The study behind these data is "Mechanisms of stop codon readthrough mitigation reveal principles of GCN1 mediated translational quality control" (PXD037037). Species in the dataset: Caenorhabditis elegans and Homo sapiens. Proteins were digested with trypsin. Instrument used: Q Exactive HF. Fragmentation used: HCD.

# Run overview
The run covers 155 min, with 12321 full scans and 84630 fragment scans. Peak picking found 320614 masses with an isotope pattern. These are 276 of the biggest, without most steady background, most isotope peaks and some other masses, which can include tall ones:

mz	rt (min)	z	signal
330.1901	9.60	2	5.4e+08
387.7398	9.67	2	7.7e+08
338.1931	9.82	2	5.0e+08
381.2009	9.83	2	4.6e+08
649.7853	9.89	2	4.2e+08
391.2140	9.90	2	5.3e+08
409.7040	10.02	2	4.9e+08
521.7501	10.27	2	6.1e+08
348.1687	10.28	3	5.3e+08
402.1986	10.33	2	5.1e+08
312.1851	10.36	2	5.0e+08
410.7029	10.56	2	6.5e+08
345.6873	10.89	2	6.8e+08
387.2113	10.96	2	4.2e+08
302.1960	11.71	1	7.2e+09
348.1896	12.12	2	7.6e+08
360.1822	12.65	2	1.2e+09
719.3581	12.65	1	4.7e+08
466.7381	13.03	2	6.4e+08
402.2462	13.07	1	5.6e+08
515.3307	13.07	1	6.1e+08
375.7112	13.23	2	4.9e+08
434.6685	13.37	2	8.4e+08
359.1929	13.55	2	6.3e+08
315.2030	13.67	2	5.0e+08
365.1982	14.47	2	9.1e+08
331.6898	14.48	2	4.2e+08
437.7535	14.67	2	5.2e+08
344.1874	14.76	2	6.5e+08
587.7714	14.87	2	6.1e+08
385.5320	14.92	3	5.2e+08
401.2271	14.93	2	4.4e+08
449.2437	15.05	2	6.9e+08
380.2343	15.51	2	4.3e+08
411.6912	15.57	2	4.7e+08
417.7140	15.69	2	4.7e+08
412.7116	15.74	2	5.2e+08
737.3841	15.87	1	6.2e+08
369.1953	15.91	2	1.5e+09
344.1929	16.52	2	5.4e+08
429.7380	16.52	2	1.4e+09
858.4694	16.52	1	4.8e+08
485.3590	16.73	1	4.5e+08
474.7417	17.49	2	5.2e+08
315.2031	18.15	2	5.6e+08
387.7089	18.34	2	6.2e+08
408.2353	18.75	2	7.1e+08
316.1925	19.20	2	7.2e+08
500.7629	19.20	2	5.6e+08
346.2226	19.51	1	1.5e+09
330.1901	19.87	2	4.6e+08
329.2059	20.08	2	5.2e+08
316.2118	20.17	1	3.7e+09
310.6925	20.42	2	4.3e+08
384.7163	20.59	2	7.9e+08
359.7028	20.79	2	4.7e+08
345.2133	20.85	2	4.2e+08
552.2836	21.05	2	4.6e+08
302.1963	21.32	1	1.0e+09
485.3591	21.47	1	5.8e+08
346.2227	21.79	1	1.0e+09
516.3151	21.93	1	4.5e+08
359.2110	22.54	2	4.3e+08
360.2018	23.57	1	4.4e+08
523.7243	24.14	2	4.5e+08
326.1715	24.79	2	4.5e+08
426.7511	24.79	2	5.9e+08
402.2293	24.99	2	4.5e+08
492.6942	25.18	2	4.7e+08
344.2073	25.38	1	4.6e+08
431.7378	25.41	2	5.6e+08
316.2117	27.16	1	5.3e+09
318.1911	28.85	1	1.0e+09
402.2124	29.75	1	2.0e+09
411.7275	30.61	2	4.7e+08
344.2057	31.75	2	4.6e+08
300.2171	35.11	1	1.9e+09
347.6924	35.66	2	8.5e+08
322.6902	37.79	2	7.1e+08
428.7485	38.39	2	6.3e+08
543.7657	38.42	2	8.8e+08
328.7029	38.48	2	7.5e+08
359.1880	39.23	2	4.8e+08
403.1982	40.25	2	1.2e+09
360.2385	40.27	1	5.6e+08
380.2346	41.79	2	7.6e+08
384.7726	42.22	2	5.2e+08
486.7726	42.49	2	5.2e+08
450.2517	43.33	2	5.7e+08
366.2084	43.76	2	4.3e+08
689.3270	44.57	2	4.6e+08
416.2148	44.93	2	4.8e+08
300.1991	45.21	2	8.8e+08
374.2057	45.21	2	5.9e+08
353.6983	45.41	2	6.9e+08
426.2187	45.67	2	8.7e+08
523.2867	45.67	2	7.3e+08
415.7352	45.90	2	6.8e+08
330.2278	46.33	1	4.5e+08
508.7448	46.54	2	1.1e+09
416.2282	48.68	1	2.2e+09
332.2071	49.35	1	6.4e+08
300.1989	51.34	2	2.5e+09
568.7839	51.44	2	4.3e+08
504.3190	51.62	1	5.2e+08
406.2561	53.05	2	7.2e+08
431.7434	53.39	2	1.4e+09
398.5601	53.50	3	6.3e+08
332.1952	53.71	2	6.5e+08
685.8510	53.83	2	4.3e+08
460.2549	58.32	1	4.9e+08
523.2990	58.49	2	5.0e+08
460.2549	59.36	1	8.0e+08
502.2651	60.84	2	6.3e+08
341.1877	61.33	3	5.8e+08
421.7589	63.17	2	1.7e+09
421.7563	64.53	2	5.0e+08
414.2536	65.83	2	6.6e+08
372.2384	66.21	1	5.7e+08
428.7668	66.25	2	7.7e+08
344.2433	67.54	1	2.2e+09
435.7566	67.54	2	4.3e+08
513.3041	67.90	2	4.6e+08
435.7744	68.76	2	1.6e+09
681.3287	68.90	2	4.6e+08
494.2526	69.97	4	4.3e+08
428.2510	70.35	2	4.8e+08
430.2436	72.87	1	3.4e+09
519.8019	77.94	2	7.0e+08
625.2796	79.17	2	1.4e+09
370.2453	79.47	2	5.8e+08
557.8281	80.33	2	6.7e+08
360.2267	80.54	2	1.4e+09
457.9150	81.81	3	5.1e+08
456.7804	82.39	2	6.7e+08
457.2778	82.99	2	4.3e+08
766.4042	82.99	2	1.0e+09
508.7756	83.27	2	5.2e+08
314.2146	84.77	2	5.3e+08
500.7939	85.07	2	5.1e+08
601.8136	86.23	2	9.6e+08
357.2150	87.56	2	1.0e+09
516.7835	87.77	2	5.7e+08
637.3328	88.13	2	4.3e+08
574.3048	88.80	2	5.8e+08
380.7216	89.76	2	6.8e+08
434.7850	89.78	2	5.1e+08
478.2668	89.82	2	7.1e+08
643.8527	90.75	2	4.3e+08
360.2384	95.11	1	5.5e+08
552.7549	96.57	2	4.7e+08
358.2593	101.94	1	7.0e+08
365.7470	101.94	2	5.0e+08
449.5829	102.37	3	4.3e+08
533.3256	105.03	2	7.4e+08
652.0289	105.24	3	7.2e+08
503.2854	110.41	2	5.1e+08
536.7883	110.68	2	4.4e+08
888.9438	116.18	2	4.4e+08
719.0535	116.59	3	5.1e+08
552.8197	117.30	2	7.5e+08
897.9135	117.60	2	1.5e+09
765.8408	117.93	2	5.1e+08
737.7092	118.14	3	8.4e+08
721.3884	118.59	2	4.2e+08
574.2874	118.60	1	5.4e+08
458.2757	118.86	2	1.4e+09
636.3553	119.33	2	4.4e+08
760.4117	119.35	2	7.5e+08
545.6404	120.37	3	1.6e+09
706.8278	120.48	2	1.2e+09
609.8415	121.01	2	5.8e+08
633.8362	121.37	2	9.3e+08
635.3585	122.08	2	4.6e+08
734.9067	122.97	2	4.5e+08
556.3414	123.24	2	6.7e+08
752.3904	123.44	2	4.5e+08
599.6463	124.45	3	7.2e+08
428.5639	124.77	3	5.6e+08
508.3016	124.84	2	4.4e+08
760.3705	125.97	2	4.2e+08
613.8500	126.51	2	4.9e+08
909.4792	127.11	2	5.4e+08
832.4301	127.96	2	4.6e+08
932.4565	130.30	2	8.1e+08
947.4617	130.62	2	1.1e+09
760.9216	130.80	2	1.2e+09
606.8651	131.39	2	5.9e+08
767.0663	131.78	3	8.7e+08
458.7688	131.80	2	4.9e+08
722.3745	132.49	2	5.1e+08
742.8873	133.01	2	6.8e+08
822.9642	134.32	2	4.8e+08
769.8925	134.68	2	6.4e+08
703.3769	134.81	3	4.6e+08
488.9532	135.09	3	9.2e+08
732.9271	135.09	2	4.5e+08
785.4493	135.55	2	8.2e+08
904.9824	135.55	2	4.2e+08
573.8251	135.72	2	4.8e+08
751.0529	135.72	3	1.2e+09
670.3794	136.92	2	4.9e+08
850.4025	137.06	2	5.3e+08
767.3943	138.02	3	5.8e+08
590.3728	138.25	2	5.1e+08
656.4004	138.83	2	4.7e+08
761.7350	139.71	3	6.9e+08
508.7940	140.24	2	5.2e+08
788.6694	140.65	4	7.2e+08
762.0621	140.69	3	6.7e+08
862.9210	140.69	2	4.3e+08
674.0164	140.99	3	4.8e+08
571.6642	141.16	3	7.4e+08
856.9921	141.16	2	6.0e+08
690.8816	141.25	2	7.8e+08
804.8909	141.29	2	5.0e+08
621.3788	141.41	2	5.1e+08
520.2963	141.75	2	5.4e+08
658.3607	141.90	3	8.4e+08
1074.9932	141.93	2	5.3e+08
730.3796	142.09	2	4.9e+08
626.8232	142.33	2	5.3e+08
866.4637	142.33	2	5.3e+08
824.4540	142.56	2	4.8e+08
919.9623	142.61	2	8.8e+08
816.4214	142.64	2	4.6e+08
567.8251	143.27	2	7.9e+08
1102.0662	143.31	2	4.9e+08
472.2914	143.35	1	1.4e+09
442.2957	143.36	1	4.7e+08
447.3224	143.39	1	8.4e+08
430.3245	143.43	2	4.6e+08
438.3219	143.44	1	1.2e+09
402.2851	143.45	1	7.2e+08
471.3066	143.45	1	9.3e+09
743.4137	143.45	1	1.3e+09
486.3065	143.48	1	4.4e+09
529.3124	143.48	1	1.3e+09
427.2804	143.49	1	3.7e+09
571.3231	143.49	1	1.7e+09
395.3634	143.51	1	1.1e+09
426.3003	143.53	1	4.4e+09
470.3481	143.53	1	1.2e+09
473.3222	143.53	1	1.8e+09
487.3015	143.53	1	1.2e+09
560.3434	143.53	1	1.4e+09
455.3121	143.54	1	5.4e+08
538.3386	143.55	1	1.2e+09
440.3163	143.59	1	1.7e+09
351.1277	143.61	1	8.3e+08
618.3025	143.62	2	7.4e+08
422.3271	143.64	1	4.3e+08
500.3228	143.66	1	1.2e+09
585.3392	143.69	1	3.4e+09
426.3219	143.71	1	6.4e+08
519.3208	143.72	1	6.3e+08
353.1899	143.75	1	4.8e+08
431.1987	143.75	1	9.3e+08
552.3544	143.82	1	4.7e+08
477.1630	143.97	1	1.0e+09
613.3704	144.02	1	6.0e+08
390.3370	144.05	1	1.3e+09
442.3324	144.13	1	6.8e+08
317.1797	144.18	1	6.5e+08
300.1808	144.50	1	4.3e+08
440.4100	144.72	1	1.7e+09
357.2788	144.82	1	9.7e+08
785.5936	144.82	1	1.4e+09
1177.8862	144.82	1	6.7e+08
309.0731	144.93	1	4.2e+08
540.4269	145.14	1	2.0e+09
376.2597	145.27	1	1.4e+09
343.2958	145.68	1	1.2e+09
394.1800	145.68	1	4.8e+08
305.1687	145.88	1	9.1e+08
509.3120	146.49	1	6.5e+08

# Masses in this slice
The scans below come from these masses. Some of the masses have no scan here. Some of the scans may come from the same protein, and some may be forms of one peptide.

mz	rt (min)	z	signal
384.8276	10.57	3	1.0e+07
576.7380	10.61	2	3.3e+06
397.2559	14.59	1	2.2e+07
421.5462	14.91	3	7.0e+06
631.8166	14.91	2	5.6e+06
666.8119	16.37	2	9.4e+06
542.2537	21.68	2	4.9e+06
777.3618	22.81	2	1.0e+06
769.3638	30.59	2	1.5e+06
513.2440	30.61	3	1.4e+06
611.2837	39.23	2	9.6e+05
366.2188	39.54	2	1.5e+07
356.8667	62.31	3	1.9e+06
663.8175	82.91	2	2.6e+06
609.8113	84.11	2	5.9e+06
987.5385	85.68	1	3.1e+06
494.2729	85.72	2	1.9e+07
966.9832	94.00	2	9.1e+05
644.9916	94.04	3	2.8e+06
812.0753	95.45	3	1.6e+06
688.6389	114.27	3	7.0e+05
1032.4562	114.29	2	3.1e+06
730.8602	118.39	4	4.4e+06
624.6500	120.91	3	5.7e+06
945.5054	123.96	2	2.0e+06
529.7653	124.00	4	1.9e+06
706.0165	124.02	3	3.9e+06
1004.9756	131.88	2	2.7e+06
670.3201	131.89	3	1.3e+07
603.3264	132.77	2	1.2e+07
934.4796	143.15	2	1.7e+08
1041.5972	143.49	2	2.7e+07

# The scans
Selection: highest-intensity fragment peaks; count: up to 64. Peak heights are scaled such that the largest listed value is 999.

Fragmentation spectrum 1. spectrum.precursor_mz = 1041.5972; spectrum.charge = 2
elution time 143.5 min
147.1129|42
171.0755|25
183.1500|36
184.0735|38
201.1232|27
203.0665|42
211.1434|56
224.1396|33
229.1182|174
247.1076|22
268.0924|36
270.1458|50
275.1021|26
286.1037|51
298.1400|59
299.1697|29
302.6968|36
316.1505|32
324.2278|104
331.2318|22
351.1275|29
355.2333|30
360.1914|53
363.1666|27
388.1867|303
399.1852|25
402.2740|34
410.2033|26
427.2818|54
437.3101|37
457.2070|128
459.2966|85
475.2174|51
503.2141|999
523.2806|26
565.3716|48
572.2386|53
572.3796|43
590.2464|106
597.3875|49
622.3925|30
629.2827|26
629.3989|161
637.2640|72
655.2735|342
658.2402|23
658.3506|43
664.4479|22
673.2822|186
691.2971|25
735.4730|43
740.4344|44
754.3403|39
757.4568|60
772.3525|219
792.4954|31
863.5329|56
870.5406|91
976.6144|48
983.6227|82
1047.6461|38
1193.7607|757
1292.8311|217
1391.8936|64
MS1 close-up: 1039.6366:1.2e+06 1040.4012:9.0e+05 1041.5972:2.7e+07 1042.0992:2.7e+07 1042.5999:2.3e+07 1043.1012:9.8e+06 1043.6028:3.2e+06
Annotation:
m/z 147.1129: y1
m/z 183.1500: internal PI-CO
m/z 201.1232: y2-NH3
m/z 203.0665: internal DS
m/z 211.1434: internal PI
m/z 229.1182: internal LD
m/z 247.1076: a2
m/z 275.1021: b2
m/z 298.1400: internal LDS-H2O
m/z 299.1697: internal LQG
m/z 316.1505: internal LDS
m/z 324.2278: internal PIL
m/z 331.2318: y3
m/z 355.2333: internal LLQ
m/z 360.1914: a3
m/z 388.1867: b3
m/z 402.2740: y4
m/z 437.3101: internal PILL
m/z 459.2966: y5
m/z 475.2174: a4
m/z 503.2141: b4
m/z 565.3716: internal PILLQ
m/z 572.2386: b5-H2O
m/z 572.3796: y6
m/z 590.2464: b5
m/z 597.3875: y12++
m/z 622.3925: internal PILLQG
m/z 629.3989: y7
m/z 673.2822: b6-H2O
m/z 691.2971: b6
m/z 740.4344: y8-NH3
m/z 757.4568: y8
m/z 772.3525: b7-H2O
m/z 870.5406: y9
m/z 983.6227: y10
m/z 1193.7607: y12
m/z 1292.8311: y13
m/z 1391.8936: y14
Match: (-17.03)-QYLDSTVVPILLQGLGALAK, 99%
From: Dosage compensation protein dpy-30 (dpy-30, Q10661)

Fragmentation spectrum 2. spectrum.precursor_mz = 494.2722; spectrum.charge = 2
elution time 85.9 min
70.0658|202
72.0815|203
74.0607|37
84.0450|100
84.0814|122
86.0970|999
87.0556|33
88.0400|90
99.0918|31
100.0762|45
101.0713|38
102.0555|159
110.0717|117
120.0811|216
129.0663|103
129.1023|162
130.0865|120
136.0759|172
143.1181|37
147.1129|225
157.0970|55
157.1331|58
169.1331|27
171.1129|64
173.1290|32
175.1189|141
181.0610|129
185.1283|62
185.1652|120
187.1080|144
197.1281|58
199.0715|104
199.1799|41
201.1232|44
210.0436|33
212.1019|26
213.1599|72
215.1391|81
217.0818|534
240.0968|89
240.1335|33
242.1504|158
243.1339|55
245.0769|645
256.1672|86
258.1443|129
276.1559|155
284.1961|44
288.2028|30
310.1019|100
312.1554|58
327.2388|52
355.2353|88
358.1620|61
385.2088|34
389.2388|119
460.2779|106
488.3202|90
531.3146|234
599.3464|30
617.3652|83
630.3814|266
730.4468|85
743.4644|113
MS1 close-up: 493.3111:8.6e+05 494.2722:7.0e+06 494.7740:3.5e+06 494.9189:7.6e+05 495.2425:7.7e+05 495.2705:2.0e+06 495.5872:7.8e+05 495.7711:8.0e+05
Annotation:
m/z 72.0815: imm(V)
m/z 84.0450: imm(E-H2O)
m/z 84.0814: imm(K-NH3)
m/z 86.0970: imm(L/I)
m/z 88.0400: a1
m/z 102.0555: imm(E)
m/z 129.1023: y1-H2O
m/z 130.0865: y1-NH3
m/z 143.1181: internal VA-CO
m/z 147.1129: y1
m/z 157.1331: internal AL-CO
m/z 171.1129: internal VA
m/z 185.1283: internal AL
m/z 185.1652: internal IV-CO
m/z 213.1599: internal IV
m/z 215.1391: internal EI-CO
m/z 217.0818: a2
m/z 242.1504: internal VAA
m/z 243.1339: internal EI
m/z 245.0769: b2
m/z 256.1672: internal AAL
m/z 258.1443: y2-H2O
m/z 276.1559: y2
m/z 284.1961: internal IVA
m/z 355.2353: internal IVAA
m/z 358.1620: b3
m/z 385.2088: internal AALE
m/z 389.2388: y3
m/z 460.2779: y4
m/z 531.3146: y5
m/z 630.3814: y6
m/z 743.4644: y7
Match: DEIVAALEK, 99%
From: Laminin-like protein lam-2 (lam-2, Q18823)

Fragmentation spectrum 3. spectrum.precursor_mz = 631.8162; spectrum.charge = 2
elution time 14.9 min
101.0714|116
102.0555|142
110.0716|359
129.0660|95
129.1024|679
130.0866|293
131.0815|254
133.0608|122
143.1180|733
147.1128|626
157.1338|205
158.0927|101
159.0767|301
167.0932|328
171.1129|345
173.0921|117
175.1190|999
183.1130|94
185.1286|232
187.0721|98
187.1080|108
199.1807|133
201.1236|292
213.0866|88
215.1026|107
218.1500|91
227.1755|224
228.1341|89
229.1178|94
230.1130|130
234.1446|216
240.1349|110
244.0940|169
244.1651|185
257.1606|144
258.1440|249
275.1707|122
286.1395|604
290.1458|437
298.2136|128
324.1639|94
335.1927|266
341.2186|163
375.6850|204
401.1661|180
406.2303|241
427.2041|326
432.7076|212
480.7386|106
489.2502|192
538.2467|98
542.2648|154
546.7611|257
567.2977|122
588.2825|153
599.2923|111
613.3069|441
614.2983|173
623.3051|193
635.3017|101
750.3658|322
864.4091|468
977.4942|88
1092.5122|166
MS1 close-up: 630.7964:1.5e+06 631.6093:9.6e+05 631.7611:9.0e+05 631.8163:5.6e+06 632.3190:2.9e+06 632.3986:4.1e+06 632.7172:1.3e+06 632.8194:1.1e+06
Annotation:
m/z 110.0716: imm(H)
m/z 143.1180: a2
m/z 158.0927: y1-NH3
m/z 171.1129: b2
m/z 175.1190: y1
m/z 201.1236: internal ID-CO
m/z 228.1341: internal IN
m/z 229.1178: internal ID
m/z 258.1440: a3
m/z 286.1395: b3
m/z 290.1458: y2
m/z 324.1639: internal HK(+58.01)
m/z 375.6850: y5++
m/z 427.2041: y3
m/z 432.7076: y6++
m/z 480.7386: y7-NH3++
m/z 489.2502: y7++
m/z 538.2467: y8-NH3++
m/z 546.7611: y8++
m/z 613.3069: y4
m/z 623.3051: p-NH3++
m/z 750.3658: y5
m/z 864.4091: y6
m/z 977.4942: y7
m/z 1092.5122: y8
Match: GIDINHK(+58.01)HDR, 75%
From: Large ribosomal subunit protein eL18 (rpl-18, O45946), if the peptide is right

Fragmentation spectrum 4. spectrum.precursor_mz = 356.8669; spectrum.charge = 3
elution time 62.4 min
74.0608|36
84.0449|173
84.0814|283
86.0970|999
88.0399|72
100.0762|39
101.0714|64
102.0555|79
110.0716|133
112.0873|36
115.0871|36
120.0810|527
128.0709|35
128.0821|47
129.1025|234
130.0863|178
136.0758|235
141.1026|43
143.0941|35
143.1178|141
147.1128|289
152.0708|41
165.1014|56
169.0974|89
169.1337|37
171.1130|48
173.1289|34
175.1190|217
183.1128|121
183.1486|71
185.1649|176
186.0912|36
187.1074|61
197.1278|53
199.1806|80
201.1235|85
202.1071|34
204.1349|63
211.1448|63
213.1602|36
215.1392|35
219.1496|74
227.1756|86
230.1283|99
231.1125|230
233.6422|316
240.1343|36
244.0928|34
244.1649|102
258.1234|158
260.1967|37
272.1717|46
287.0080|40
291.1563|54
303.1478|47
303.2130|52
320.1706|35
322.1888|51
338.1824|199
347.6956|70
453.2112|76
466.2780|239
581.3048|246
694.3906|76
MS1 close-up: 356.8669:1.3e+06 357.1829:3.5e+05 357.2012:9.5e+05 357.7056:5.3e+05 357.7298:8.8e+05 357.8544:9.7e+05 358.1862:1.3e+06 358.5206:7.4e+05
Annotation:
m/z 74.0608: y1++
m/z 84.0449: imm(Q-NH3)
m/z 84.0814: imm(K-NH3)
m/z 86.0970: imm(L/I)
m/z 88.0399: imm(D)
m/z 101.0714: a1
m/z 112.0873: imm(R-NH3)
m/z 120.0810: imm(F)
m/z 129.1025: y1-H2O
m/z 130.0863: y1-NH3
m/z 136.0758: imm(Y)
m/z 147.1128: y1
m/z 185.1649: internal VI-CO
m/z 213.1602: internal VI
m/z 233.6422: y3++
m/z 258.1234: b2-H2O
m/z 291.1563: y4++
m/z 303.2130: y2
m/z 320.1706: internal YR
m/z 347.6956: y5++
m/z 466.2780: y3
m/z 581.3048: y4
m/z 694.3906: y5
Match: QFVIDYRK, 99%
From: Laminin-like protein lam-2 (lam-2, Q18823)

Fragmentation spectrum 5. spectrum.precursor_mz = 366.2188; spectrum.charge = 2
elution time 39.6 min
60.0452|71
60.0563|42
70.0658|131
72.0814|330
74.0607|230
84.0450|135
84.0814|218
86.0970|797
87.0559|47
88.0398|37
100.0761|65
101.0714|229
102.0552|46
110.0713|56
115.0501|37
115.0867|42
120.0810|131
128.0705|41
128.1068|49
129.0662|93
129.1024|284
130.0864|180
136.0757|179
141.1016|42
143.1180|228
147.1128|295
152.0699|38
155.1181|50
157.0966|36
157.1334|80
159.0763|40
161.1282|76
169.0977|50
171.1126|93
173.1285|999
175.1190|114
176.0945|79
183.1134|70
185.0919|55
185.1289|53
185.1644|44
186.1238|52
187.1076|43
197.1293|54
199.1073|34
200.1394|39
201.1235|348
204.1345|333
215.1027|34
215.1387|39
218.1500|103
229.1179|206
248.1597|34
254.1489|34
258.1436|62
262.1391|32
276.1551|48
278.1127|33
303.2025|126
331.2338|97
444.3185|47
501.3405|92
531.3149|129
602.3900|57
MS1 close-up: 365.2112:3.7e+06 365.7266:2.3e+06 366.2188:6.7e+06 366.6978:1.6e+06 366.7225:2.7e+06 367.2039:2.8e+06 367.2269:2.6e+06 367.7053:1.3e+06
Annotation:
m/z 72.0814: imm(V)
m/z 74.0607: a1
m/z 84.0814: imm(K-NH3)
m/z 86.0970: imm(L/I)
m/z 88.0398: imm(D)
m/z 129.1024: y1-H2O
m/z 130.0864: y1-NH3
m/z 147.1128: y1
m/z 157.0966: internal VG
m/z 173.1285: a2
m/z 183.1134: b2-H2O
m/z 186.1238: y2-H2O
m/z 187.1076: y2-NH3
m/z 201.1235: b2
m/z 204.1345: y2
m/z 215.1027: internal VD
m/z 229.1179: internal DL
m/z 303.2025: y3
m/z 531.3149: y5
Match: TVDLVGK, 60%
From: Ribosome biogenesis protein BRX1 homolog (K12H4.3, P34524), if the peptide is right

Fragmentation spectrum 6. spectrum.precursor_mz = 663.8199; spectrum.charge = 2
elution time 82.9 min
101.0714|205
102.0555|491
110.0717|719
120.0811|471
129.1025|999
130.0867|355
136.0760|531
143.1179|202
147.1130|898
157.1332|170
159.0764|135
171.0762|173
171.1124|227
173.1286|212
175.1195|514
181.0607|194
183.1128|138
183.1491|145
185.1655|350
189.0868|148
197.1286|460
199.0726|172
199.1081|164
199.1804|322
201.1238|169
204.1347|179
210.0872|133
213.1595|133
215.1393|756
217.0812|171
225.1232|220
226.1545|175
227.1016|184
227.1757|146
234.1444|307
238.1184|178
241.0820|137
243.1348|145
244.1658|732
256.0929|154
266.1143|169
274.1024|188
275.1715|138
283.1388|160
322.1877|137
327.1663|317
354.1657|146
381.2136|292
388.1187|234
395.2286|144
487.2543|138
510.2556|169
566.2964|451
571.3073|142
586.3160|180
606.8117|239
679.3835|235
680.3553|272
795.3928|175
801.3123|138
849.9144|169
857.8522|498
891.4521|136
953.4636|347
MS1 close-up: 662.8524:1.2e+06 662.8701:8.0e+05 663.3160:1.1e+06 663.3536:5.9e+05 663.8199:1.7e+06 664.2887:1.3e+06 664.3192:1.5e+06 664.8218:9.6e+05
Annotation:
m/z 102.0555: a1
m/z 120.0811: imm(F)
m/z 129.1025: y1-H2O
m/z 130.0867: y1-NH3
m/z 147.1130: y1
m/z 189.0868: a2
m/z 199.0726: b2-H2O
m/z 217.0812: b2
m/z 256.0929: b3-H2O
m/z 274.1024: b3
m/z 395.2286: y3
m/z 510.2556: y4
m/z 680.3553: y6
m/z 795.3928: y7
m/z 953.4636: y9
Match: ESGVSADGIDFTK via the M+1 peak, 95%
From: DAF-15 (daf-15, Q68TI8)

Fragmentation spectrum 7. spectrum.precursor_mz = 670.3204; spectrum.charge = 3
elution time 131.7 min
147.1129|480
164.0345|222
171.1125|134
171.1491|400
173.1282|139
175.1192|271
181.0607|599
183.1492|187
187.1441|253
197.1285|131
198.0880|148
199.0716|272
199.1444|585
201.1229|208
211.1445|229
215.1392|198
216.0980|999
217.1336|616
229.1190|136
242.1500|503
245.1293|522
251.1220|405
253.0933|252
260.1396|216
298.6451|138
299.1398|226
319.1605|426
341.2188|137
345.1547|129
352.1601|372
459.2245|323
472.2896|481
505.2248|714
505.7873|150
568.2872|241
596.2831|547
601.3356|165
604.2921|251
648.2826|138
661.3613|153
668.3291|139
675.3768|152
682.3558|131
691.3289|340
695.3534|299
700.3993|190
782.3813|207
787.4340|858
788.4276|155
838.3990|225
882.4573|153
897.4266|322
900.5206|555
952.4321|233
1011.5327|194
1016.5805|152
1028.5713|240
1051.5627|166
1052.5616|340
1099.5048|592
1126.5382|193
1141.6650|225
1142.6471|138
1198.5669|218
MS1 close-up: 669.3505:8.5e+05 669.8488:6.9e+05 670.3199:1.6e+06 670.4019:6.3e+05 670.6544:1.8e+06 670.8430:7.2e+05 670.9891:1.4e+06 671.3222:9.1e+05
Annotation:
m/z 147.1129: y1
m/z 198.0880: b2-H2O
m/z 199.0716: b2-NH3
m/z 216.0980: b2
m/z 319.1605: y3
m/z 352.1601: internal VDH
m/z 459.2245: internal PFVD
m/z 505.2248: y5
m/z 596.2831: internal PFVDH
m/z 604.2921: y6
m/z 691.3289: y7
m/z 695.3534: internal PFVDHV
m/z 838.3990: y8
m/z 897.4266: y16++
m/z 952.4321: y9
m/z 1099.5048: y10
m/z 1198.5669: y11
Match: SQPFVDHVFNFSVGEGDK, 99%
From: Ribosome biogenesis protein BRX1 homolog (K12H4.3, P34524)

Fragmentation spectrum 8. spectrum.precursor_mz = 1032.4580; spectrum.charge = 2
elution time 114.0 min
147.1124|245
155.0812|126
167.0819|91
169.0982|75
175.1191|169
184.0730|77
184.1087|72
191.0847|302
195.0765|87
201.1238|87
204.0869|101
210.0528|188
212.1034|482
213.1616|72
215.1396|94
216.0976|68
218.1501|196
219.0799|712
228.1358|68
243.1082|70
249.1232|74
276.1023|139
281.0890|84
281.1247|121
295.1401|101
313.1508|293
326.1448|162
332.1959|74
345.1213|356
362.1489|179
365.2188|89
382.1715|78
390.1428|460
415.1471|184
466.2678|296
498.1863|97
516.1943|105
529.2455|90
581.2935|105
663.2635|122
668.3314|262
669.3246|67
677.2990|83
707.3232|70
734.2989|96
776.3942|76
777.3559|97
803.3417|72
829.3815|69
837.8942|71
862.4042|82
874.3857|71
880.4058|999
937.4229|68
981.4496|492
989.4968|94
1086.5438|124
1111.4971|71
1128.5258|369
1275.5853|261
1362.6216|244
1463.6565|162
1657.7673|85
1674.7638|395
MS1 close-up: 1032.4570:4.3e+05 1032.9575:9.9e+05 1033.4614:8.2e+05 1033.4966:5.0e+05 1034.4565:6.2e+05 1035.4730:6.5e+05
Annotation:
m/z 147.1124: y1
m/z 155.0812: b2-CH4SO
m/z 191.0847: a2
m/z 201.1238: y2-NH3
m/z 212.1034: b3-CH4SO
m/z 216.0976: internal NT
m/z 218.1501: y2
m/z 219.0799: b2
m/z 243.1082: internal AGN
m/z 249.1232: internal FT
m/z 276.1023: b3
m/z 295.1401: internal PNT-H2O
m/z 313.1508: internal PNT
m/z 326.1448: b4-CH4SO
m/z 362.1489: a4
m/z 365.2188: y3
m/z 390.1428: b4
m/z 415.1471: internal PDSD
m/z 466.2678: y4
m/z 516.1943: internal PDSDT
m/z 581.2935: y5
m/z 663.2635: internal PDSDTF
m/z 668.3314: y6
m/z 829.3815: y15-NH3++
m/z 837.8942: y15++
m/z 862.4042: y8-H2O
m/z 880.4058: y8
m/z 981.4496: y9
m/z 1111.4971: y10-NH3
m/z 1128.5258: y10
m/z 1275.5853: y11
m/z 1362.6216: y12
m/z 1463.6565: y13
m/z 1657.7673: y15-NH3
m/z 1674.7638: y15
Match: M(+15.99)AGNPNTSFFTPDSDTFAK, 99%
From: Putative steroid dehydrogenase 1 (stdh-1, Q17703)

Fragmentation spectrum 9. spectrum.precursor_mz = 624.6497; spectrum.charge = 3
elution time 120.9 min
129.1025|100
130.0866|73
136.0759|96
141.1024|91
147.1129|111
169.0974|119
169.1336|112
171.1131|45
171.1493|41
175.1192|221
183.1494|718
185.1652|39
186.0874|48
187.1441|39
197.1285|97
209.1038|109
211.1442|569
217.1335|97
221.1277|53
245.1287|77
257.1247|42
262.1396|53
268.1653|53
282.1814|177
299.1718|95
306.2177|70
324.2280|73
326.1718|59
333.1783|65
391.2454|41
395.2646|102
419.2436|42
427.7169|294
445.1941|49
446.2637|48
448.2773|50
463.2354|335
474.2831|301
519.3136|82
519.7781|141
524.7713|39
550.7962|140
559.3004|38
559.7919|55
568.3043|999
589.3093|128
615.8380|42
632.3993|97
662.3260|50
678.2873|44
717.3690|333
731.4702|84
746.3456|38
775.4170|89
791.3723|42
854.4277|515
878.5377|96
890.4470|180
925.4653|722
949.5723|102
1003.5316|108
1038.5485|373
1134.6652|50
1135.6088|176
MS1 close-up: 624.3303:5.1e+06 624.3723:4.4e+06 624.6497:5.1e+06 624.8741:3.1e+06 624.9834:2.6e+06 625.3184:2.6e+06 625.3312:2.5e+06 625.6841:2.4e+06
Annotation:
m/z 129.1025: y1-H2O
m/z 130.0866: y1-NH3
m/z 141.1024: a2
m/z 147.1129: y1
m/z 169.0974: b2
m/z 268.1653: b3
m/z 678.2873: y5
m/z 746.3456: y12++
m/z 791.3723: y6
Match: APVLTFLDSHIEC(+57.02)NQK, 90%
From: Polypeptide N-acetylgalactosaminyltransferase 4 (gly-4, Q8I136)
Another precursor seems to contribute: IGQAFVIATSLK [z=2] - b2 171.1131, b3 299.1718, y4 448.2773, y5 519.3136, y6 632.3993, y7 731.4702, y8 878.5377, y9 949.5723

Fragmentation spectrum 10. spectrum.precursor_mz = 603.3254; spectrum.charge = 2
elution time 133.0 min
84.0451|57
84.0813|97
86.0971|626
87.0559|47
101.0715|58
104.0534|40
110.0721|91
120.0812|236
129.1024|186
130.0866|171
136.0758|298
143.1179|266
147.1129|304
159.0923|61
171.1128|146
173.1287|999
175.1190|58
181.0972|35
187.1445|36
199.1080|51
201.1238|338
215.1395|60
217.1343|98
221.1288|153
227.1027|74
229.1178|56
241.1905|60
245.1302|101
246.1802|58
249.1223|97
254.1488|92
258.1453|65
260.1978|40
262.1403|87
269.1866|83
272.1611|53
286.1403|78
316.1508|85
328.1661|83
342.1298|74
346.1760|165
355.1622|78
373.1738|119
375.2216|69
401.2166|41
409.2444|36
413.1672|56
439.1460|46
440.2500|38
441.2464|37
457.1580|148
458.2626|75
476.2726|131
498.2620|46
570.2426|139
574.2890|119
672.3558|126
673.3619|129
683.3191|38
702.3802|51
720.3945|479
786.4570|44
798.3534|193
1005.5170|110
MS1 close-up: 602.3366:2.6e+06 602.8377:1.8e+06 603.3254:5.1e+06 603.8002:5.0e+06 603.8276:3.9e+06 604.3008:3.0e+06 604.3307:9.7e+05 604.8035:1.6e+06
Annotation:
m/z 84.0813: imm(K-NH3)
m/z 86.0971: imm(L/I)
m/z 120.0812: imm(F)
m/z 129.1024: y1-H2O
m/z 130.0866: y1-NH3
m/z 143.1179: internal GI-CO
m/z 147.1129: y1
m/z 171.1128: internal GI
m/z 173.1287: a2
m/z 187.1445: internal TL-CO
m/z 201.1238: b2
m/z 215.1395: internal TL
m/z 217.1343: internal PF-CO
m/z 221.1288: internal FT-CO
m/z 229.1178: internal LD
m/z 245.1302: internal PF
m/z 249.1223: internal FT
m/z 262.1403: y2
m/z 286.1403: internal LDG
m/z 316.1508: b3
m/z 328.1661: internal PFT-H2O
m/z 346.1760: internal PFT
m/z 355.1622: b4-H2O
m/z 373.1738: b4
m/z 375.2216: y3
m/z 458.2626: y4-H2O
m/z 476.2726: y4
m/z 574.2890: internal PFTLD
m/z 702.3802: y6-H2O
m/z 720.3945: y6
Match: SLDGIPFTLDK, 99%
From: Zyxin (zyx-1, Q9U3F4)

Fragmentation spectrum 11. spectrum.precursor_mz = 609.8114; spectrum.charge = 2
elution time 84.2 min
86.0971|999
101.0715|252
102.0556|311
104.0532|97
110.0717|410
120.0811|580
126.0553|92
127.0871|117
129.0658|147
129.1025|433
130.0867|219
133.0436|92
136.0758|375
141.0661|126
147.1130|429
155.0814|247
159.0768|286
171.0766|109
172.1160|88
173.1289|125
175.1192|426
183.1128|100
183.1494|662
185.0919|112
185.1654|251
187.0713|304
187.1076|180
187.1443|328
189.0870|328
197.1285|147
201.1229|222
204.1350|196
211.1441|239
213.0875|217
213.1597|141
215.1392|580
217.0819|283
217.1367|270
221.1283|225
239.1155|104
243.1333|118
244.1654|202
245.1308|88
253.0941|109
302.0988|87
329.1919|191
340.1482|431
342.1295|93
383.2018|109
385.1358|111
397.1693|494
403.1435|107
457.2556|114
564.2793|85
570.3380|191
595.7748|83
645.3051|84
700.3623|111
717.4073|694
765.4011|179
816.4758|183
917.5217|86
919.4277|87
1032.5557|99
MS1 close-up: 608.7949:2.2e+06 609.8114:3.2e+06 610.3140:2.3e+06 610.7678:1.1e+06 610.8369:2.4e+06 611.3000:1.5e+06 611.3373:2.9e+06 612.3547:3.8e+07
Annotation:
m/z 86.0971: imm(L/I)
m/z 101.0715: imm(Q)
m/z 102.0556: imm(E)
m/z 120.0811: imm(F)
m/z 159.0768: a2
m/z 175.1192: y1
m/z 187.0713: b2
m/z 302.0988: b3
m/z 329.1919: y3
m/z 385.1358: b4-H2O
m/z 403.1435: b4
m/z 457.2556: y4
m/z 570.3380: y5
m/z 717.4073: y6
m/z 816.4758: y7
m/z 917.5217: y8
m/z 1032.5557: y9
Match: GEN(+0.98)TVFLQGPR, 99%
From: Large ribosomal subunit protein eL18 (rpl-18, O45946)

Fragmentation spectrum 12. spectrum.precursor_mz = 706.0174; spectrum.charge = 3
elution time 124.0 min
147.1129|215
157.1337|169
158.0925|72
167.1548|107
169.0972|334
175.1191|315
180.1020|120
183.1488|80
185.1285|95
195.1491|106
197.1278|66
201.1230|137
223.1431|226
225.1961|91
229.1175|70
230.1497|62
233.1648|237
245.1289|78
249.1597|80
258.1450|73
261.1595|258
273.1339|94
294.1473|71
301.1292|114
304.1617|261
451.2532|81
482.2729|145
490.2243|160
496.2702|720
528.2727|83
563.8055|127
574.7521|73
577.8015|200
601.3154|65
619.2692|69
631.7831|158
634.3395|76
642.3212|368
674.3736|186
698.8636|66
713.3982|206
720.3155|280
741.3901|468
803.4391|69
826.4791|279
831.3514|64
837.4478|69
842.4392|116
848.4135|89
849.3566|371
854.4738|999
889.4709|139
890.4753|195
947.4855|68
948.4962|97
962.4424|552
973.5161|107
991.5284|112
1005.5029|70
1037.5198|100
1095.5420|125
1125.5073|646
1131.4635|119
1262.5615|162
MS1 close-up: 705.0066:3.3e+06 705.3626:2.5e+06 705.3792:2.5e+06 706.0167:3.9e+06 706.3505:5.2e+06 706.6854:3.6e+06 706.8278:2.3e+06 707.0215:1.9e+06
Annotation:
m/z 158.0925: y1-NH3
m/z 175.1191: y1
m/z 301.1292: y5-H2O++
m/z 304.1617: y2
m/z 490.2243: y4
m/z 496.2702: b8++
m/z 528.2727: b4
m/z 577.8015: b9++
m/z 619.2692: y5
m/z 631.7831: y10++
m/z 634.3395: b10++
m/z 642.3212: b5
m/z 698.8636: b11++
m/z 713.3982: a6
m/z 720.3155: y6
m/z 741.3901: b6
m/z 826.4791: a7
m/z 831.3514: y7-H2O
m/z 837.4478: b7-NH3
m/z 849.3566: y7
m/z 854.4738: b7
m/z 962.4424: y8
m/z 973.5161: b8-H2O
m/z 991.5284: b8
m/z 1125.5073: y9
m/z 1262.5615: y10
Match: REIENVLHYLETEGEER, 99%
From: Laminin-like protein lam-2 (lam-2, Q18823)

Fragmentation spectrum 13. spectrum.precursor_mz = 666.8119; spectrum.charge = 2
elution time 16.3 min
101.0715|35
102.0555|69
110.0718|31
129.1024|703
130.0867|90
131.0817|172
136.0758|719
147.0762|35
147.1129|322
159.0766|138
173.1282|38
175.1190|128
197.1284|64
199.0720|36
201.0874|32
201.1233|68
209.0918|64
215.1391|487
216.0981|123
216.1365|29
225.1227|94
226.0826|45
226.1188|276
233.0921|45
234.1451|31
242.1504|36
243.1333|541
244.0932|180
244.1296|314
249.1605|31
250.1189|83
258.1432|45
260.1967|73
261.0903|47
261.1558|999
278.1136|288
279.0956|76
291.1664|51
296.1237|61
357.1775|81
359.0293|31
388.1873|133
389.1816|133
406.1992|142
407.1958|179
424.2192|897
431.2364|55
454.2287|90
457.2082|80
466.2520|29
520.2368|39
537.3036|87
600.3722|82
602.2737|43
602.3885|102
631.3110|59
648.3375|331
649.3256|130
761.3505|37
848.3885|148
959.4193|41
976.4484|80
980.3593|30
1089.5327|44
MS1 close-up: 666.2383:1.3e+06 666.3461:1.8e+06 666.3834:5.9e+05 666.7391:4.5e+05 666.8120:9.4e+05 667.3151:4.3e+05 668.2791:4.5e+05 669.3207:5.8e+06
Annotation:
m/z 101.0715: imm(Q)
m/z 102.0555: imm(E)
m/z 175.1190: y1
m/z 216.0981: a2
m/z 226.0826: b2-H2O
m/z 244.0932: b2
m/z 357.1775: b3
m/z 431.2364: y3
m/z 761.3505: y6
m/z 848.3885: y7
m/z 959.4193: y8-NH3
m/z 976.4484: y8
m/z 1089.5327: y9
Match: NELQSSQDQQR, 90%
From: Laminin-like protein lam-2 (lam-2, Q18823)

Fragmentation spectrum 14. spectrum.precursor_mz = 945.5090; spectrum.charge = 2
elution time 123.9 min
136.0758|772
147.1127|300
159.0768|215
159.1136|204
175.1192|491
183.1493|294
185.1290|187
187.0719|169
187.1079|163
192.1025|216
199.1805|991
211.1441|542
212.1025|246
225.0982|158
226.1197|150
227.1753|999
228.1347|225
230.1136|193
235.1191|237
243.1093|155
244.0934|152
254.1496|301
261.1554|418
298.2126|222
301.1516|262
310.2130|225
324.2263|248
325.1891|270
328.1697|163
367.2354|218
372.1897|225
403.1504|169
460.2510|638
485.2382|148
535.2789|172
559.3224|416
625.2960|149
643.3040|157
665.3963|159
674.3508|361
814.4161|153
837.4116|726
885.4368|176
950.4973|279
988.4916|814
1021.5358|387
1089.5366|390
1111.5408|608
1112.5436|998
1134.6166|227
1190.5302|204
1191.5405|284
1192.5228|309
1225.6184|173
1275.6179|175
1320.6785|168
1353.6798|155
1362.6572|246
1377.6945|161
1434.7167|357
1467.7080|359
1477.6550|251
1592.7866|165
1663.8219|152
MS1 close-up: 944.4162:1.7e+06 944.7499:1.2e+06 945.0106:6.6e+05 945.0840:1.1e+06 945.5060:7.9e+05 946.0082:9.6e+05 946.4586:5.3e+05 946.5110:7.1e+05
Annotation:
m/z 136.0758: imm(Y)
m/z 147.1127: y1
m/z 159.0768: internal AS
m/z 185.1290: internal LA
m/z 187.0719: internal GE
m/z 199.1805: a2
m/z 212.1025: internal ASA-H2O
m/z 227.1753: b2
m/z 230.1136: internal ASA
m/z 243.1093: internal QN
m/z 244.0934: internal GGE
m/z 261.1554: y2
m/z 298.2126: b3
m/z 367.2354: b4-H2O
m/z 372.1897: y3-NH3
m/z 460.2510: y4
m/z 559.3224: y5
m/z 674.3508: y6
m/z 837.4116: y7
m/z 950.4973: y8
m/z 1021.5358: y9
m/z 1134.6166: y10
m/z 1320.6785: y12
m/z 1377.6945: y13
m/z 1434.7167: y14
m/z 1592.7866: y16
m/z 1663.8219: y17
Match: ILASAGGGELAIYDVAQNK, 99%
From: DAF-15 (daf-15, Q68TI8)

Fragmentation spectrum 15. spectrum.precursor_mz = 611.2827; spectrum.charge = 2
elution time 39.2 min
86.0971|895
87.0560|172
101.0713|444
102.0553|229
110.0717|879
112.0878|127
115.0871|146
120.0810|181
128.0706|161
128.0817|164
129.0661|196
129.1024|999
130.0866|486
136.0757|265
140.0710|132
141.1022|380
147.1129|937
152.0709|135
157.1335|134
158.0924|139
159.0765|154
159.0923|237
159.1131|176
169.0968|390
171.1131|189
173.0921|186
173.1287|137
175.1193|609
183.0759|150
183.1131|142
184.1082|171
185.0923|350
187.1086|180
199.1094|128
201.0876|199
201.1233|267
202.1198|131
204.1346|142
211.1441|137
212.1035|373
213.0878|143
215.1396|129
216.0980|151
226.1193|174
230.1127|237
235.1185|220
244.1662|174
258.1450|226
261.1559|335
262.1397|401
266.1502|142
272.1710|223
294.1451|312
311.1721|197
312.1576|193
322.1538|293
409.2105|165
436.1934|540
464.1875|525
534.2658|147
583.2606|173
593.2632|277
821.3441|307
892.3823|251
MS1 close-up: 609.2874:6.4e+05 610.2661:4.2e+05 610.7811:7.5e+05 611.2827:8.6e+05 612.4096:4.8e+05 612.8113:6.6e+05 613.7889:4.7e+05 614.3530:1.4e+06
Annotation:
m/z 87.0560: imm(N)
m/z 101.0713: a1
m/z 129.1024: y1-H2O
m/z 130.0866: y1-NH3
m/z 147.1129: y1
m/z 159.0923: imm(W)
m/z 202.1198: a2
m/z 212.1035: b2-H2O
m/z 213.0878: b2-NH3
m/z 230.1127: b2
m/z 261.1559: y2
m/z 311.1721: b3-H2O
m/z 312.1576: b3-NH3
m/z 534.2658: y4
m/z 821.3441: y7
m/z 892.3823: y8
Match: QTVAGDDSWNK via the M+1 peak, 99%
From: Prion-like-(Q/N-rich)-domain-bearing protein (pqn-24, O01876)

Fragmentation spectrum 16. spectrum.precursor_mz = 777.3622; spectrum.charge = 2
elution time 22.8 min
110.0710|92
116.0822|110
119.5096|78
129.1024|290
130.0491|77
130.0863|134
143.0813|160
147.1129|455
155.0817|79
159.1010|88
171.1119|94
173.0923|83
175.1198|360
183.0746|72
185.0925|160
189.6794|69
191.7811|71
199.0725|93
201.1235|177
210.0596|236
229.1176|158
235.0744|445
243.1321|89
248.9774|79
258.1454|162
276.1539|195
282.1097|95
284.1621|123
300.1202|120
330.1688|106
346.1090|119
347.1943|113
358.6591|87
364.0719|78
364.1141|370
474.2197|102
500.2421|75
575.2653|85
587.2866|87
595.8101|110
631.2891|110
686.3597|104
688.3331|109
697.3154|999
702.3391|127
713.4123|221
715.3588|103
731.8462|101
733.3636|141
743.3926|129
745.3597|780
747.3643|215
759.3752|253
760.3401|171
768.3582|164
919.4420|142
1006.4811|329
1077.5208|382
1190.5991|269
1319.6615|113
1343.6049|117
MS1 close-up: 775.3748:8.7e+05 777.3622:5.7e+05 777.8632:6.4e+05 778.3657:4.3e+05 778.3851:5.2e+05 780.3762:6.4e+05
Annotation:
m/z 129.1024: y1-H2O
m/z 130.0863: y1-NH3
m/z 147.1129: y1
m/z 235.0744: b2
m/z 258.1454: y2-H2O
m/z 276.1539: y2
m/z 300.1202: b3-CH4SO
m/z 330.1688: y3-NH3
m/z 346.1090: b3-H2O
m/z 347.1943: y3
m/z 364.1141: b3
m/z 587.2866: y11-NH3++
m/z 595.8101: y11++
m/z 745.3597: p-CH4SO++
m/z 768.3582: p-H2O++
m/z 919.4420: y8
m/z 1006.4811: y9
m/z 1077.5208: y10
m/z 1190.5991: y11
m/z 1319.6615: y12
m/z 1343.6049: b13-CH4SO
Match: M(+15.99)SELASGTREEAEK, 99%
From: Laminin-like protein lam-2 (lam-2, Q18823)

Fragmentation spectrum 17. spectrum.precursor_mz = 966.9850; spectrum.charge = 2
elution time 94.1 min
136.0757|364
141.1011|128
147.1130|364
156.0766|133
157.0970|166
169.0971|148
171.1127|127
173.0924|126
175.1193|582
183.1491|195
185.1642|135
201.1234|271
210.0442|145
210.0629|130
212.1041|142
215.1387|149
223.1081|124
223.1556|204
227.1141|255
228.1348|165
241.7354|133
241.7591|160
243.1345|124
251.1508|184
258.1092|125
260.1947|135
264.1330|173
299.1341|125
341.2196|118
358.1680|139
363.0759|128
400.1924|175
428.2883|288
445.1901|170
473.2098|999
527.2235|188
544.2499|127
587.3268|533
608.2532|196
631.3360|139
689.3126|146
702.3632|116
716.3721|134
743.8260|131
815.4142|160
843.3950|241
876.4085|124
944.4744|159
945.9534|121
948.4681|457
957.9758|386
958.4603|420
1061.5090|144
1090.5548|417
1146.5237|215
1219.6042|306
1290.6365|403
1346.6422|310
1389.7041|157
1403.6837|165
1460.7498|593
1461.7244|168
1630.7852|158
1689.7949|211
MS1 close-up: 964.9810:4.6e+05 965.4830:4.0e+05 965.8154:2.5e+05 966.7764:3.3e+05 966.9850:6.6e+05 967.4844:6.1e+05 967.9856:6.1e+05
Annotation:
m/z 157.0970: internal GV
m/z 171.1127: internal AV
m/z 175.1193: y1
m/z 227.1141: b2-NH3
m/z 228.1348: internal IN
m/z 400.1924: y3-NH3
m/z 473.2098: b4
m/z 527.2235: b5-NH3
m/z 544.2499: b5
m/z 587.3268: y5
m/z 716.3721: y6
m/z 843.3950: b8
m/z 957.9758: p-H2O++
m/z 958.4603: p-NH3++
m/z 1061.5090: b10
m/z 1090.5548: y10
m/z 1219.6042: y11
m/z 1290.6365: y12
m/z 1346.6422: b13
m/z 1389.7041: y13
m/z 1460.7498: y14
m/z 1630.7852: b16
m/z 1689.7949: y16
Match: SRNDAVAEFAGVEGINQR, 99%
From: Laminin-like protein lam-2 (lam-2, Q18823)

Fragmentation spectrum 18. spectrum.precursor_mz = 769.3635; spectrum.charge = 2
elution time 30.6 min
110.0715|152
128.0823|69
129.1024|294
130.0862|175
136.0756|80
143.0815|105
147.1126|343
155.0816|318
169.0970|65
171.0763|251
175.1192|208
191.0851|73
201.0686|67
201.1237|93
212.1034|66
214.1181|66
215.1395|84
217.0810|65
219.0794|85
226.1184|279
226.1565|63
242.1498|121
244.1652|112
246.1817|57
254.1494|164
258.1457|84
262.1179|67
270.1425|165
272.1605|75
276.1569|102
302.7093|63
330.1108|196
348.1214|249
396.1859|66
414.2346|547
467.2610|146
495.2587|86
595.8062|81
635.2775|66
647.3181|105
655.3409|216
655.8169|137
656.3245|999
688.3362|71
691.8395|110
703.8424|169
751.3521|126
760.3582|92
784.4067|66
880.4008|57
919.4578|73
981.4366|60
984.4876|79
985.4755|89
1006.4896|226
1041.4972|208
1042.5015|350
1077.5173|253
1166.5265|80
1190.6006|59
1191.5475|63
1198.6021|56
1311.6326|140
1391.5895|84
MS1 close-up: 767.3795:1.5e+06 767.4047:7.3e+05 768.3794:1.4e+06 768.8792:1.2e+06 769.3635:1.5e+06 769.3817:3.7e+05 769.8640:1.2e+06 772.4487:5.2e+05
Compared with scan 16, the neutral mass is about 16.00 Da lighter. Recurring here: that scan's y1, y2, y8, y9, y10, y11 and y11++. Shifted by that mass: scan 16's b2 to 219.0794, b3 to 348.1214.
Annotation:
m/z 129.1024: y1-H2O
m/z 130.0862: y1-NH3
m/z 147.1126: y1
m/z 191.0851: a2
m/z 201.0686: b2-H2O
m/z 219.0794: b2
m/z 254.1494: internal LAS-H2O
m/z 258.1457: y2-H2O
m/z 272.1605: internal LAS
m/z 276.1569: y2
m/z 330.1108: b3-H2O
m/z 348.1214: b3
m/z 595.8062: y11++
m/z 703.8424: y13++
m/z 760.3582: p-H2O++
m/z 919.4578: y8
m/z 1006.4896: y9
m/z 1077.5173: y10
m/z 1190.6006: y11
m/z 1191.5475: b11
m/z 1391.5895: b13
Match: MSELASGTREEAEK, 99%
From: Laminin-like protein lam-2 (lam-2, Q18823)

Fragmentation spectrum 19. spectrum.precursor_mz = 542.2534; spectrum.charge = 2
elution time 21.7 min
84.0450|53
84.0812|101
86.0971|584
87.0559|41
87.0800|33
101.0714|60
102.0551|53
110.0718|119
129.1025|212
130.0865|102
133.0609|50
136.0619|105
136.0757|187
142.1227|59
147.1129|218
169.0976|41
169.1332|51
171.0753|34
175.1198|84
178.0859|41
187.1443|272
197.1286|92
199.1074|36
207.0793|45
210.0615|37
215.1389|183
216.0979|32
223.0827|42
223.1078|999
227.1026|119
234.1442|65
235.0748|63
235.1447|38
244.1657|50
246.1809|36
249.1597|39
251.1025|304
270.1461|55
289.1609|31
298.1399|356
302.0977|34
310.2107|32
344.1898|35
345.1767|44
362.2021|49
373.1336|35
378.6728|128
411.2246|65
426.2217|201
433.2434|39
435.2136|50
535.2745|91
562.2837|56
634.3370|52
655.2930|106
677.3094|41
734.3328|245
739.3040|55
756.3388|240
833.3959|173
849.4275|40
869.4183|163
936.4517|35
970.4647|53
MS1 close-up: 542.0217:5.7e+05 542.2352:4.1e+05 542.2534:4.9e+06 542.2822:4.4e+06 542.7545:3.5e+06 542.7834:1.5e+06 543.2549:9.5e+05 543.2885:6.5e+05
Annotation:
m/z 84.0812: imm(K-NH3)
m/z 87.0559: imm(N)
m/z 129.1025: y1-H2O
m/z 130.0865: y1-NH3
m/z 147.1129: y1
m/z 171.0753: b2-CH4SO
m/z 207.0793: a2
m/z 235.0748: b2
m/z 246.1809: y2
m/z 535.2745: y5
m/z 634.3370: y6
m/z 849.4275: y8
m/z 936.4517: y9
Match: M(+15.99)STNVSDSVK, 90%
From: Probable 3-hydroxyacyl-CoA dehydrogenase B0272.3 (B0272.3, P41938)
Another precursor seems to contribute: LTITNDHNR [z=2] - y1 175.1198, b2 215.1389, y2 289.1609, y3 426.2217, y5 655.2930, y6 756.3388, y7 869.4183, y8 970.4647

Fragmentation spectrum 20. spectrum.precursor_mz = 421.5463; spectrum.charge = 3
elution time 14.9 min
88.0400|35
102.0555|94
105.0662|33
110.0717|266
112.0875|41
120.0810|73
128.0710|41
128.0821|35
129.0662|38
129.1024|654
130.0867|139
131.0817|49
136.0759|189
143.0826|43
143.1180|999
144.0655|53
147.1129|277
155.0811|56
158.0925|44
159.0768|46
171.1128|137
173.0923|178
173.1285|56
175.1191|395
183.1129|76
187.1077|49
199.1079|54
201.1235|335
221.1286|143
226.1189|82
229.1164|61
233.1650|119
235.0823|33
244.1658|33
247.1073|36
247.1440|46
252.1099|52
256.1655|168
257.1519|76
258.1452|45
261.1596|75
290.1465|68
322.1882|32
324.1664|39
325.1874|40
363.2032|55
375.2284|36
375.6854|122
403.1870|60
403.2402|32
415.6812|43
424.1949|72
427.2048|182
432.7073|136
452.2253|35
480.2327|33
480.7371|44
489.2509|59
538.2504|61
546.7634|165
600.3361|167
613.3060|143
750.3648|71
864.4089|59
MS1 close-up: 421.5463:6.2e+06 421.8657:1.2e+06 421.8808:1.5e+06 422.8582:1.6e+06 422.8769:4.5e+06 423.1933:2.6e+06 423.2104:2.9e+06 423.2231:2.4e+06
Annotation:
m/z 88.0400: imm(D)
m/z 110.0717: imm(H)
m/z 112.0875: imm(R-NH3)
m/z 143.1180: a2
m/z 158.0925: y1-NH3
m/z 171.1128: b2
m/z 175.1191: y1
m/z 201.1235: internal ID-CO
m/z 229.1164: internal ID
m/z 252.1099: internal NH
m/z 258.1452: a3
m/z 290.1465: y2
m/z 324.1664: internal HK(+58.01)
m/z 375.6854: y5++
m/z 424.1949: y6-NH3++
m/z 427.2048: y3
m/z 432.7073: y6++
m/z 480.7371: y7-NH3++
m/z 489.2509: y7++
m/z 538.2504: y8-NH3++
m/z 546.7634: y8++
m/z 613.3060: y4
m/z 750.3648: y5
m/z 864.4089: y6
Match: GIDINHK(+58.01)HDR, 75%
From: Large ribosomal subunit protein eL18 (rpl-18, O45946), if the peptide is right

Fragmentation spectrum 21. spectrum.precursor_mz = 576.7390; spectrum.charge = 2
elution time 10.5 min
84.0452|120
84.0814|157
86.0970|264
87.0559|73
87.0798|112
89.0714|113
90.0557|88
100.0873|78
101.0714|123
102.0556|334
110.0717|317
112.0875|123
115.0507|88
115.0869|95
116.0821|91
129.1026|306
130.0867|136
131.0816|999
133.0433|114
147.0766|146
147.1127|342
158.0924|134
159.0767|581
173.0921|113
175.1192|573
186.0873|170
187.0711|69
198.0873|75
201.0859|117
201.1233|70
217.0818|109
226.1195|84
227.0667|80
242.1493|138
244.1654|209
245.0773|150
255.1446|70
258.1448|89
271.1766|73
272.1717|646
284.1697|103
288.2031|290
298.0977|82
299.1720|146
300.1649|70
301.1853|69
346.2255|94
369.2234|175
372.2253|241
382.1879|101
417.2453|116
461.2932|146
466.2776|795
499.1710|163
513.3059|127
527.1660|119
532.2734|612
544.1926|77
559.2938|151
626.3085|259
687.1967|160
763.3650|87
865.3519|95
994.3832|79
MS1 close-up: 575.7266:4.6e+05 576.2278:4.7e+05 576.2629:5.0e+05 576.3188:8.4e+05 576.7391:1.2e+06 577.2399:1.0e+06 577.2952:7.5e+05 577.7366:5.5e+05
Annotation:
m/z 87.0559: a2
m/z 110.0717: imm(H)
m/z 112.0875: imm(R-NH3)
m/z 115.0507: b2
m/z 133.0433: imm(C(cam))
m/z 158.0924: y1-NH3
m/z 175.1192: y1
m/z 255.1446: y2-NH3
m/z 272.1717: y2
m/z 369.2234: y3
m/z 382.1879: y6++
m/z 466.2776: y4
m/z 499.1710: a5
m/z 527.1660: b5
m/z 626.3085: y5
m/z 687.1967: b6
m/z 763.3650: y6
Match: GGC(+57.02)DHC(+57.02)PPPR, 95%
From: Nematode cuticle collagen N-terminal domain-containing protein (col-186, Q19050)

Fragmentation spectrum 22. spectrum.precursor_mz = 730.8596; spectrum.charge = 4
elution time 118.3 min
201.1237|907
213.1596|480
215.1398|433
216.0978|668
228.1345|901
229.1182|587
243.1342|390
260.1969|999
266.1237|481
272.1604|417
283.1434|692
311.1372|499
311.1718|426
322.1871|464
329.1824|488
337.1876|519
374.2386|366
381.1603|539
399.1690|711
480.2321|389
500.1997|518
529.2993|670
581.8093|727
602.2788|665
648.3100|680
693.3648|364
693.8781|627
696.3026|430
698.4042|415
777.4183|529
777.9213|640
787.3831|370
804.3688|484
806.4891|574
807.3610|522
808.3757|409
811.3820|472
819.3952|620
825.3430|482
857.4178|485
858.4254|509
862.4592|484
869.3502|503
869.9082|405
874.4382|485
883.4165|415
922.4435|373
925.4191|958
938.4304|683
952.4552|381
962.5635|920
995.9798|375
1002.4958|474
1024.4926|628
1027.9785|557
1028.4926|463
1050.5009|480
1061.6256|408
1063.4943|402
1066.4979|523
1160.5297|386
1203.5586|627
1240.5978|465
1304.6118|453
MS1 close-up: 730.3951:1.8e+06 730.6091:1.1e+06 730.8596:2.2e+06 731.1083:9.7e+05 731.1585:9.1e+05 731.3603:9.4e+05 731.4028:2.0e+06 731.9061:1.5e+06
Annotation:
m/z 260.1969: y2
m/z 266.1237: internal GHA
m/z 272.1604: b3
m/z 311.1718: internal LNT-H2O
m/z 329.1824: internal LNT
m/z 602.2788: y9++
m/z 696.3026: y5
m/z 787.3831: y13-CH4SO++
m/z 819.3952: y13++
m/z 825.3430: y6
m/z 869.9082: y14++
m/z 874.4382: y7-CH4SO
m/z 883.4165: y23+++
m/z 938.4304: y7
m/z 995.9798: y17-CH4SO++
m/z 1002.4958: y8-CH4SO
m/z 1027.9785: y17++
m/z 1063.4943: y18++
m/z 1066.4979: y8
m/z 1160.5297: y20++
m/z 1203.5586: y9
m/z 1240.5978: y10-CH4SO
m/z 1304.6118: y10
Match: SALNTIGHASQTTGYITHQIEC(+57.02)EM(+15.99)LK via the M+1 peak, 98%
From: Putative steroid dehydrogenase 1 (stdh-1, Q17703)

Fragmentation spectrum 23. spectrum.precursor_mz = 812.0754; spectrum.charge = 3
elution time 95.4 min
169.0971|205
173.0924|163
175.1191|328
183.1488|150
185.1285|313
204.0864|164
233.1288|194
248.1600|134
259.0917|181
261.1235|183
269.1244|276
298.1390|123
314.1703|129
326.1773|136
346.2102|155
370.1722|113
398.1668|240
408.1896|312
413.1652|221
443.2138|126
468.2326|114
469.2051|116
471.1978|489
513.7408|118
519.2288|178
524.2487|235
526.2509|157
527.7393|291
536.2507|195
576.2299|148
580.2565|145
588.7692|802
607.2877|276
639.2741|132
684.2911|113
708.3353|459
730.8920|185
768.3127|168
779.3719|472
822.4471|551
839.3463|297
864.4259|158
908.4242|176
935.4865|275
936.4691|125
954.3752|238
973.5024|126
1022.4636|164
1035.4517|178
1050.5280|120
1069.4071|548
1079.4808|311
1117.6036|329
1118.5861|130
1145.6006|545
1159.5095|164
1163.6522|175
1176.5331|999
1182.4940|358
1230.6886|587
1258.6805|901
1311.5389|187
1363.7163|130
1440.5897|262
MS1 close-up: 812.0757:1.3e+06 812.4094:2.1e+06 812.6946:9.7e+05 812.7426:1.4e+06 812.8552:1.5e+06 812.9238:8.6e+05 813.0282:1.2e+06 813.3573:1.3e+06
Annotation:
m/z 173.0924: b2
m/z 248.1600: y2
m/z 269.1244: internal PGN
m/z 398.1668: internal PGNE
m/z 408.1896: y3
m/z 468.2326: b9++
m/z 469.2051: internal PGNEA
m/z 519.2288: y4-NH3
m/z 536.2507: y4
m/z 580.2565: y11-NH3++
m/z 588.7692: y11++
m/z 607.2877: y5
m/z 708.3353: y6
m/z 779.3719: y7
m/z 864.4259: b8
m/z 908.4242: y8
m/z 1022.4636: y9
m/z 1079.4808: y10
m/z 1117.6036: a11
m/z 1145.6006: b11
m/z 1159.5095: y11-NH3
m/z 1176.5331: y11
m/z 1230.6886: a12
m/z 1258.6805: b12
Match: ATYGLSDRAPILPGNEATAQC(+57.02)TK, 99%
From: Laminin-like protein lam-2 (lam-2, Q18823)
Another precursor seems to contribute: AIEELDDAEDFSDR [z=2] - y1 175.1191, b2 185.1285, b3 314.1703, b4 443.2138, y4 524.2487, y5 639.2741, y6 768.3127, y8 954.3752, y9 1069.4071, y10 1182.4940, y11 1311.5389

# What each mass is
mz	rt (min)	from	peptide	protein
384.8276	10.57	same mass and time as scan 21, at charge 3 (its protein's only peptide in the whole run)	GGC(+57.02)DHC(+57.02)PPPR	col-186 (rests on one peptide)
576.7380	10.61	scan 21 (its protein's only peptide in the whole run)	GGC(+57.02)DHC(+57.02)PPPR	col-186 (rests on one peptide)
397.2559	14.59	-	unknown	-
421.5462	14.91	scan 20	GIDINHK(+58.01)HDR (uncertain)	rpl-18, if the peptide is right
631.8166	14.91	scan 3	GIDINHK(+58.01)HDR (uncertain)	rpl-18, if the peptide is right
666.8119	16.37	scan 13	NELQSSQDQQR	lam-2
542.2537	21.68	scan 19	M(+15.99)STNVSDSVK	B0272.3
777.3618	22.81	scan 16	M(+15.99)SELASGTREEAEK	lam-2
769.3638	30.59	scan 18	MSELASGTREEAEK	lam-2
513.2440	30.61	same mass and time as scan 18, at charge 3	MSELASGTREEAEK	lam-2
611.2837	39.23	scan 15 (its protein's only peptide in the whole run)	QTVAGDDSWNK via the M+1 peak	pqn-24 (rests on one peptide)
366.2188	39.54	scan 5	TVDLVGK (uncertain)	K12H4.3, if the peptide is right
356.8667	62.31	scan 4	QFVIDYRK	lam-2
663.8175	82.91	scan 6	ESGVSADGIDFTK via the M+1 peak	daf-15
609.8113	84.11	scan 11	GEN(+0.98)TVFLQGPR	rpl-18
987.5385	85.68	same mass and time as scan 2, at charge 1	DEIVAALEK	lam-2
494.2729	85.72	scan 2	DEIVAALEK	lam-2
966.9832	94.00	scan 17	SRNDAVAEFAGVEGINQR	lam-2
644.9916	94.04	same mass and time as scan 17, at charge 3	SRNDAVAEFAGVEGINQR	lam-2
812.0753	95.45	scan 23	ATYGLSDRAPILPGNEATAQC(+57.02)TK	lam-2
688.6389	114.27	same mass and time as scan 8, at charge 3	M(+15.99)AGNPNTSFFTPDSDTFAK	stdh-1
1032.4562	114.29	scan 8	M(+15.99)AGNPNTSFFTPDSDTFAK	stdh-1
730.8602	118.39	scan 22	SALNTIGHASQTTGYITHQIEC(+57.02)EM(+15.99)LK via the M+1 peak	stdh-1
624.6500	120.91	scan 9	APVLTFLDSHIEC(+57.02)NQK	gly-4
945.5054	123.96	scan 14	ILASAGGGELAIYDVAQNK	daf-15
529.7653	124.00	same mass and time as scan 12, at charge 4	REIENVLHYLETEGEER	lam-2
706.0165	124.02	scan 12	REIENVLHYLETEGEER	lam-2
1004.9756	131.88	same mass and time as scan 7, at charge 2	SQPFVDHVFNFSVGEGDK	K12H4.3
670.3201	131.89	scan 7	SQPFVDHVFNFSVGEGDK	K12H4.3
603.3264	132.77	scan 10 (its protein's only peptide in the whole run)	SLDGIPFTLDK	zyx-1 (rests on one peptide)
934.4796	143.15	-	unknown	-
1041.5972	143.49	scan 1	(-17.03)-QYLDSTVVPILLQGLGALAK	dpy-30

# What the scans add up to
- Scans 2, 4, 12, 13, 16, 17, 18 and 23: 7 peptides of Laminin-like protein lam-2 (lam-2, Q18823). These scans cover residues 186-208, 1119-1127, 1161-1177, 1195-1208, 1344-1354, 1401-1418 and 1438-1445 of its 1633 residues.
- Scans 6 and 14: 2 peptides of DAF-15 (daf-15, Q68TI8). These scans cover residues 1122-1134 and 1676-1694 of its 1800 residues.
- Scans 8 and 22: 2 peptides of Putative steroid dehydrogenase 1 (stdh-1, Q17703). These scans cover residues 239-283 of its 314 residues.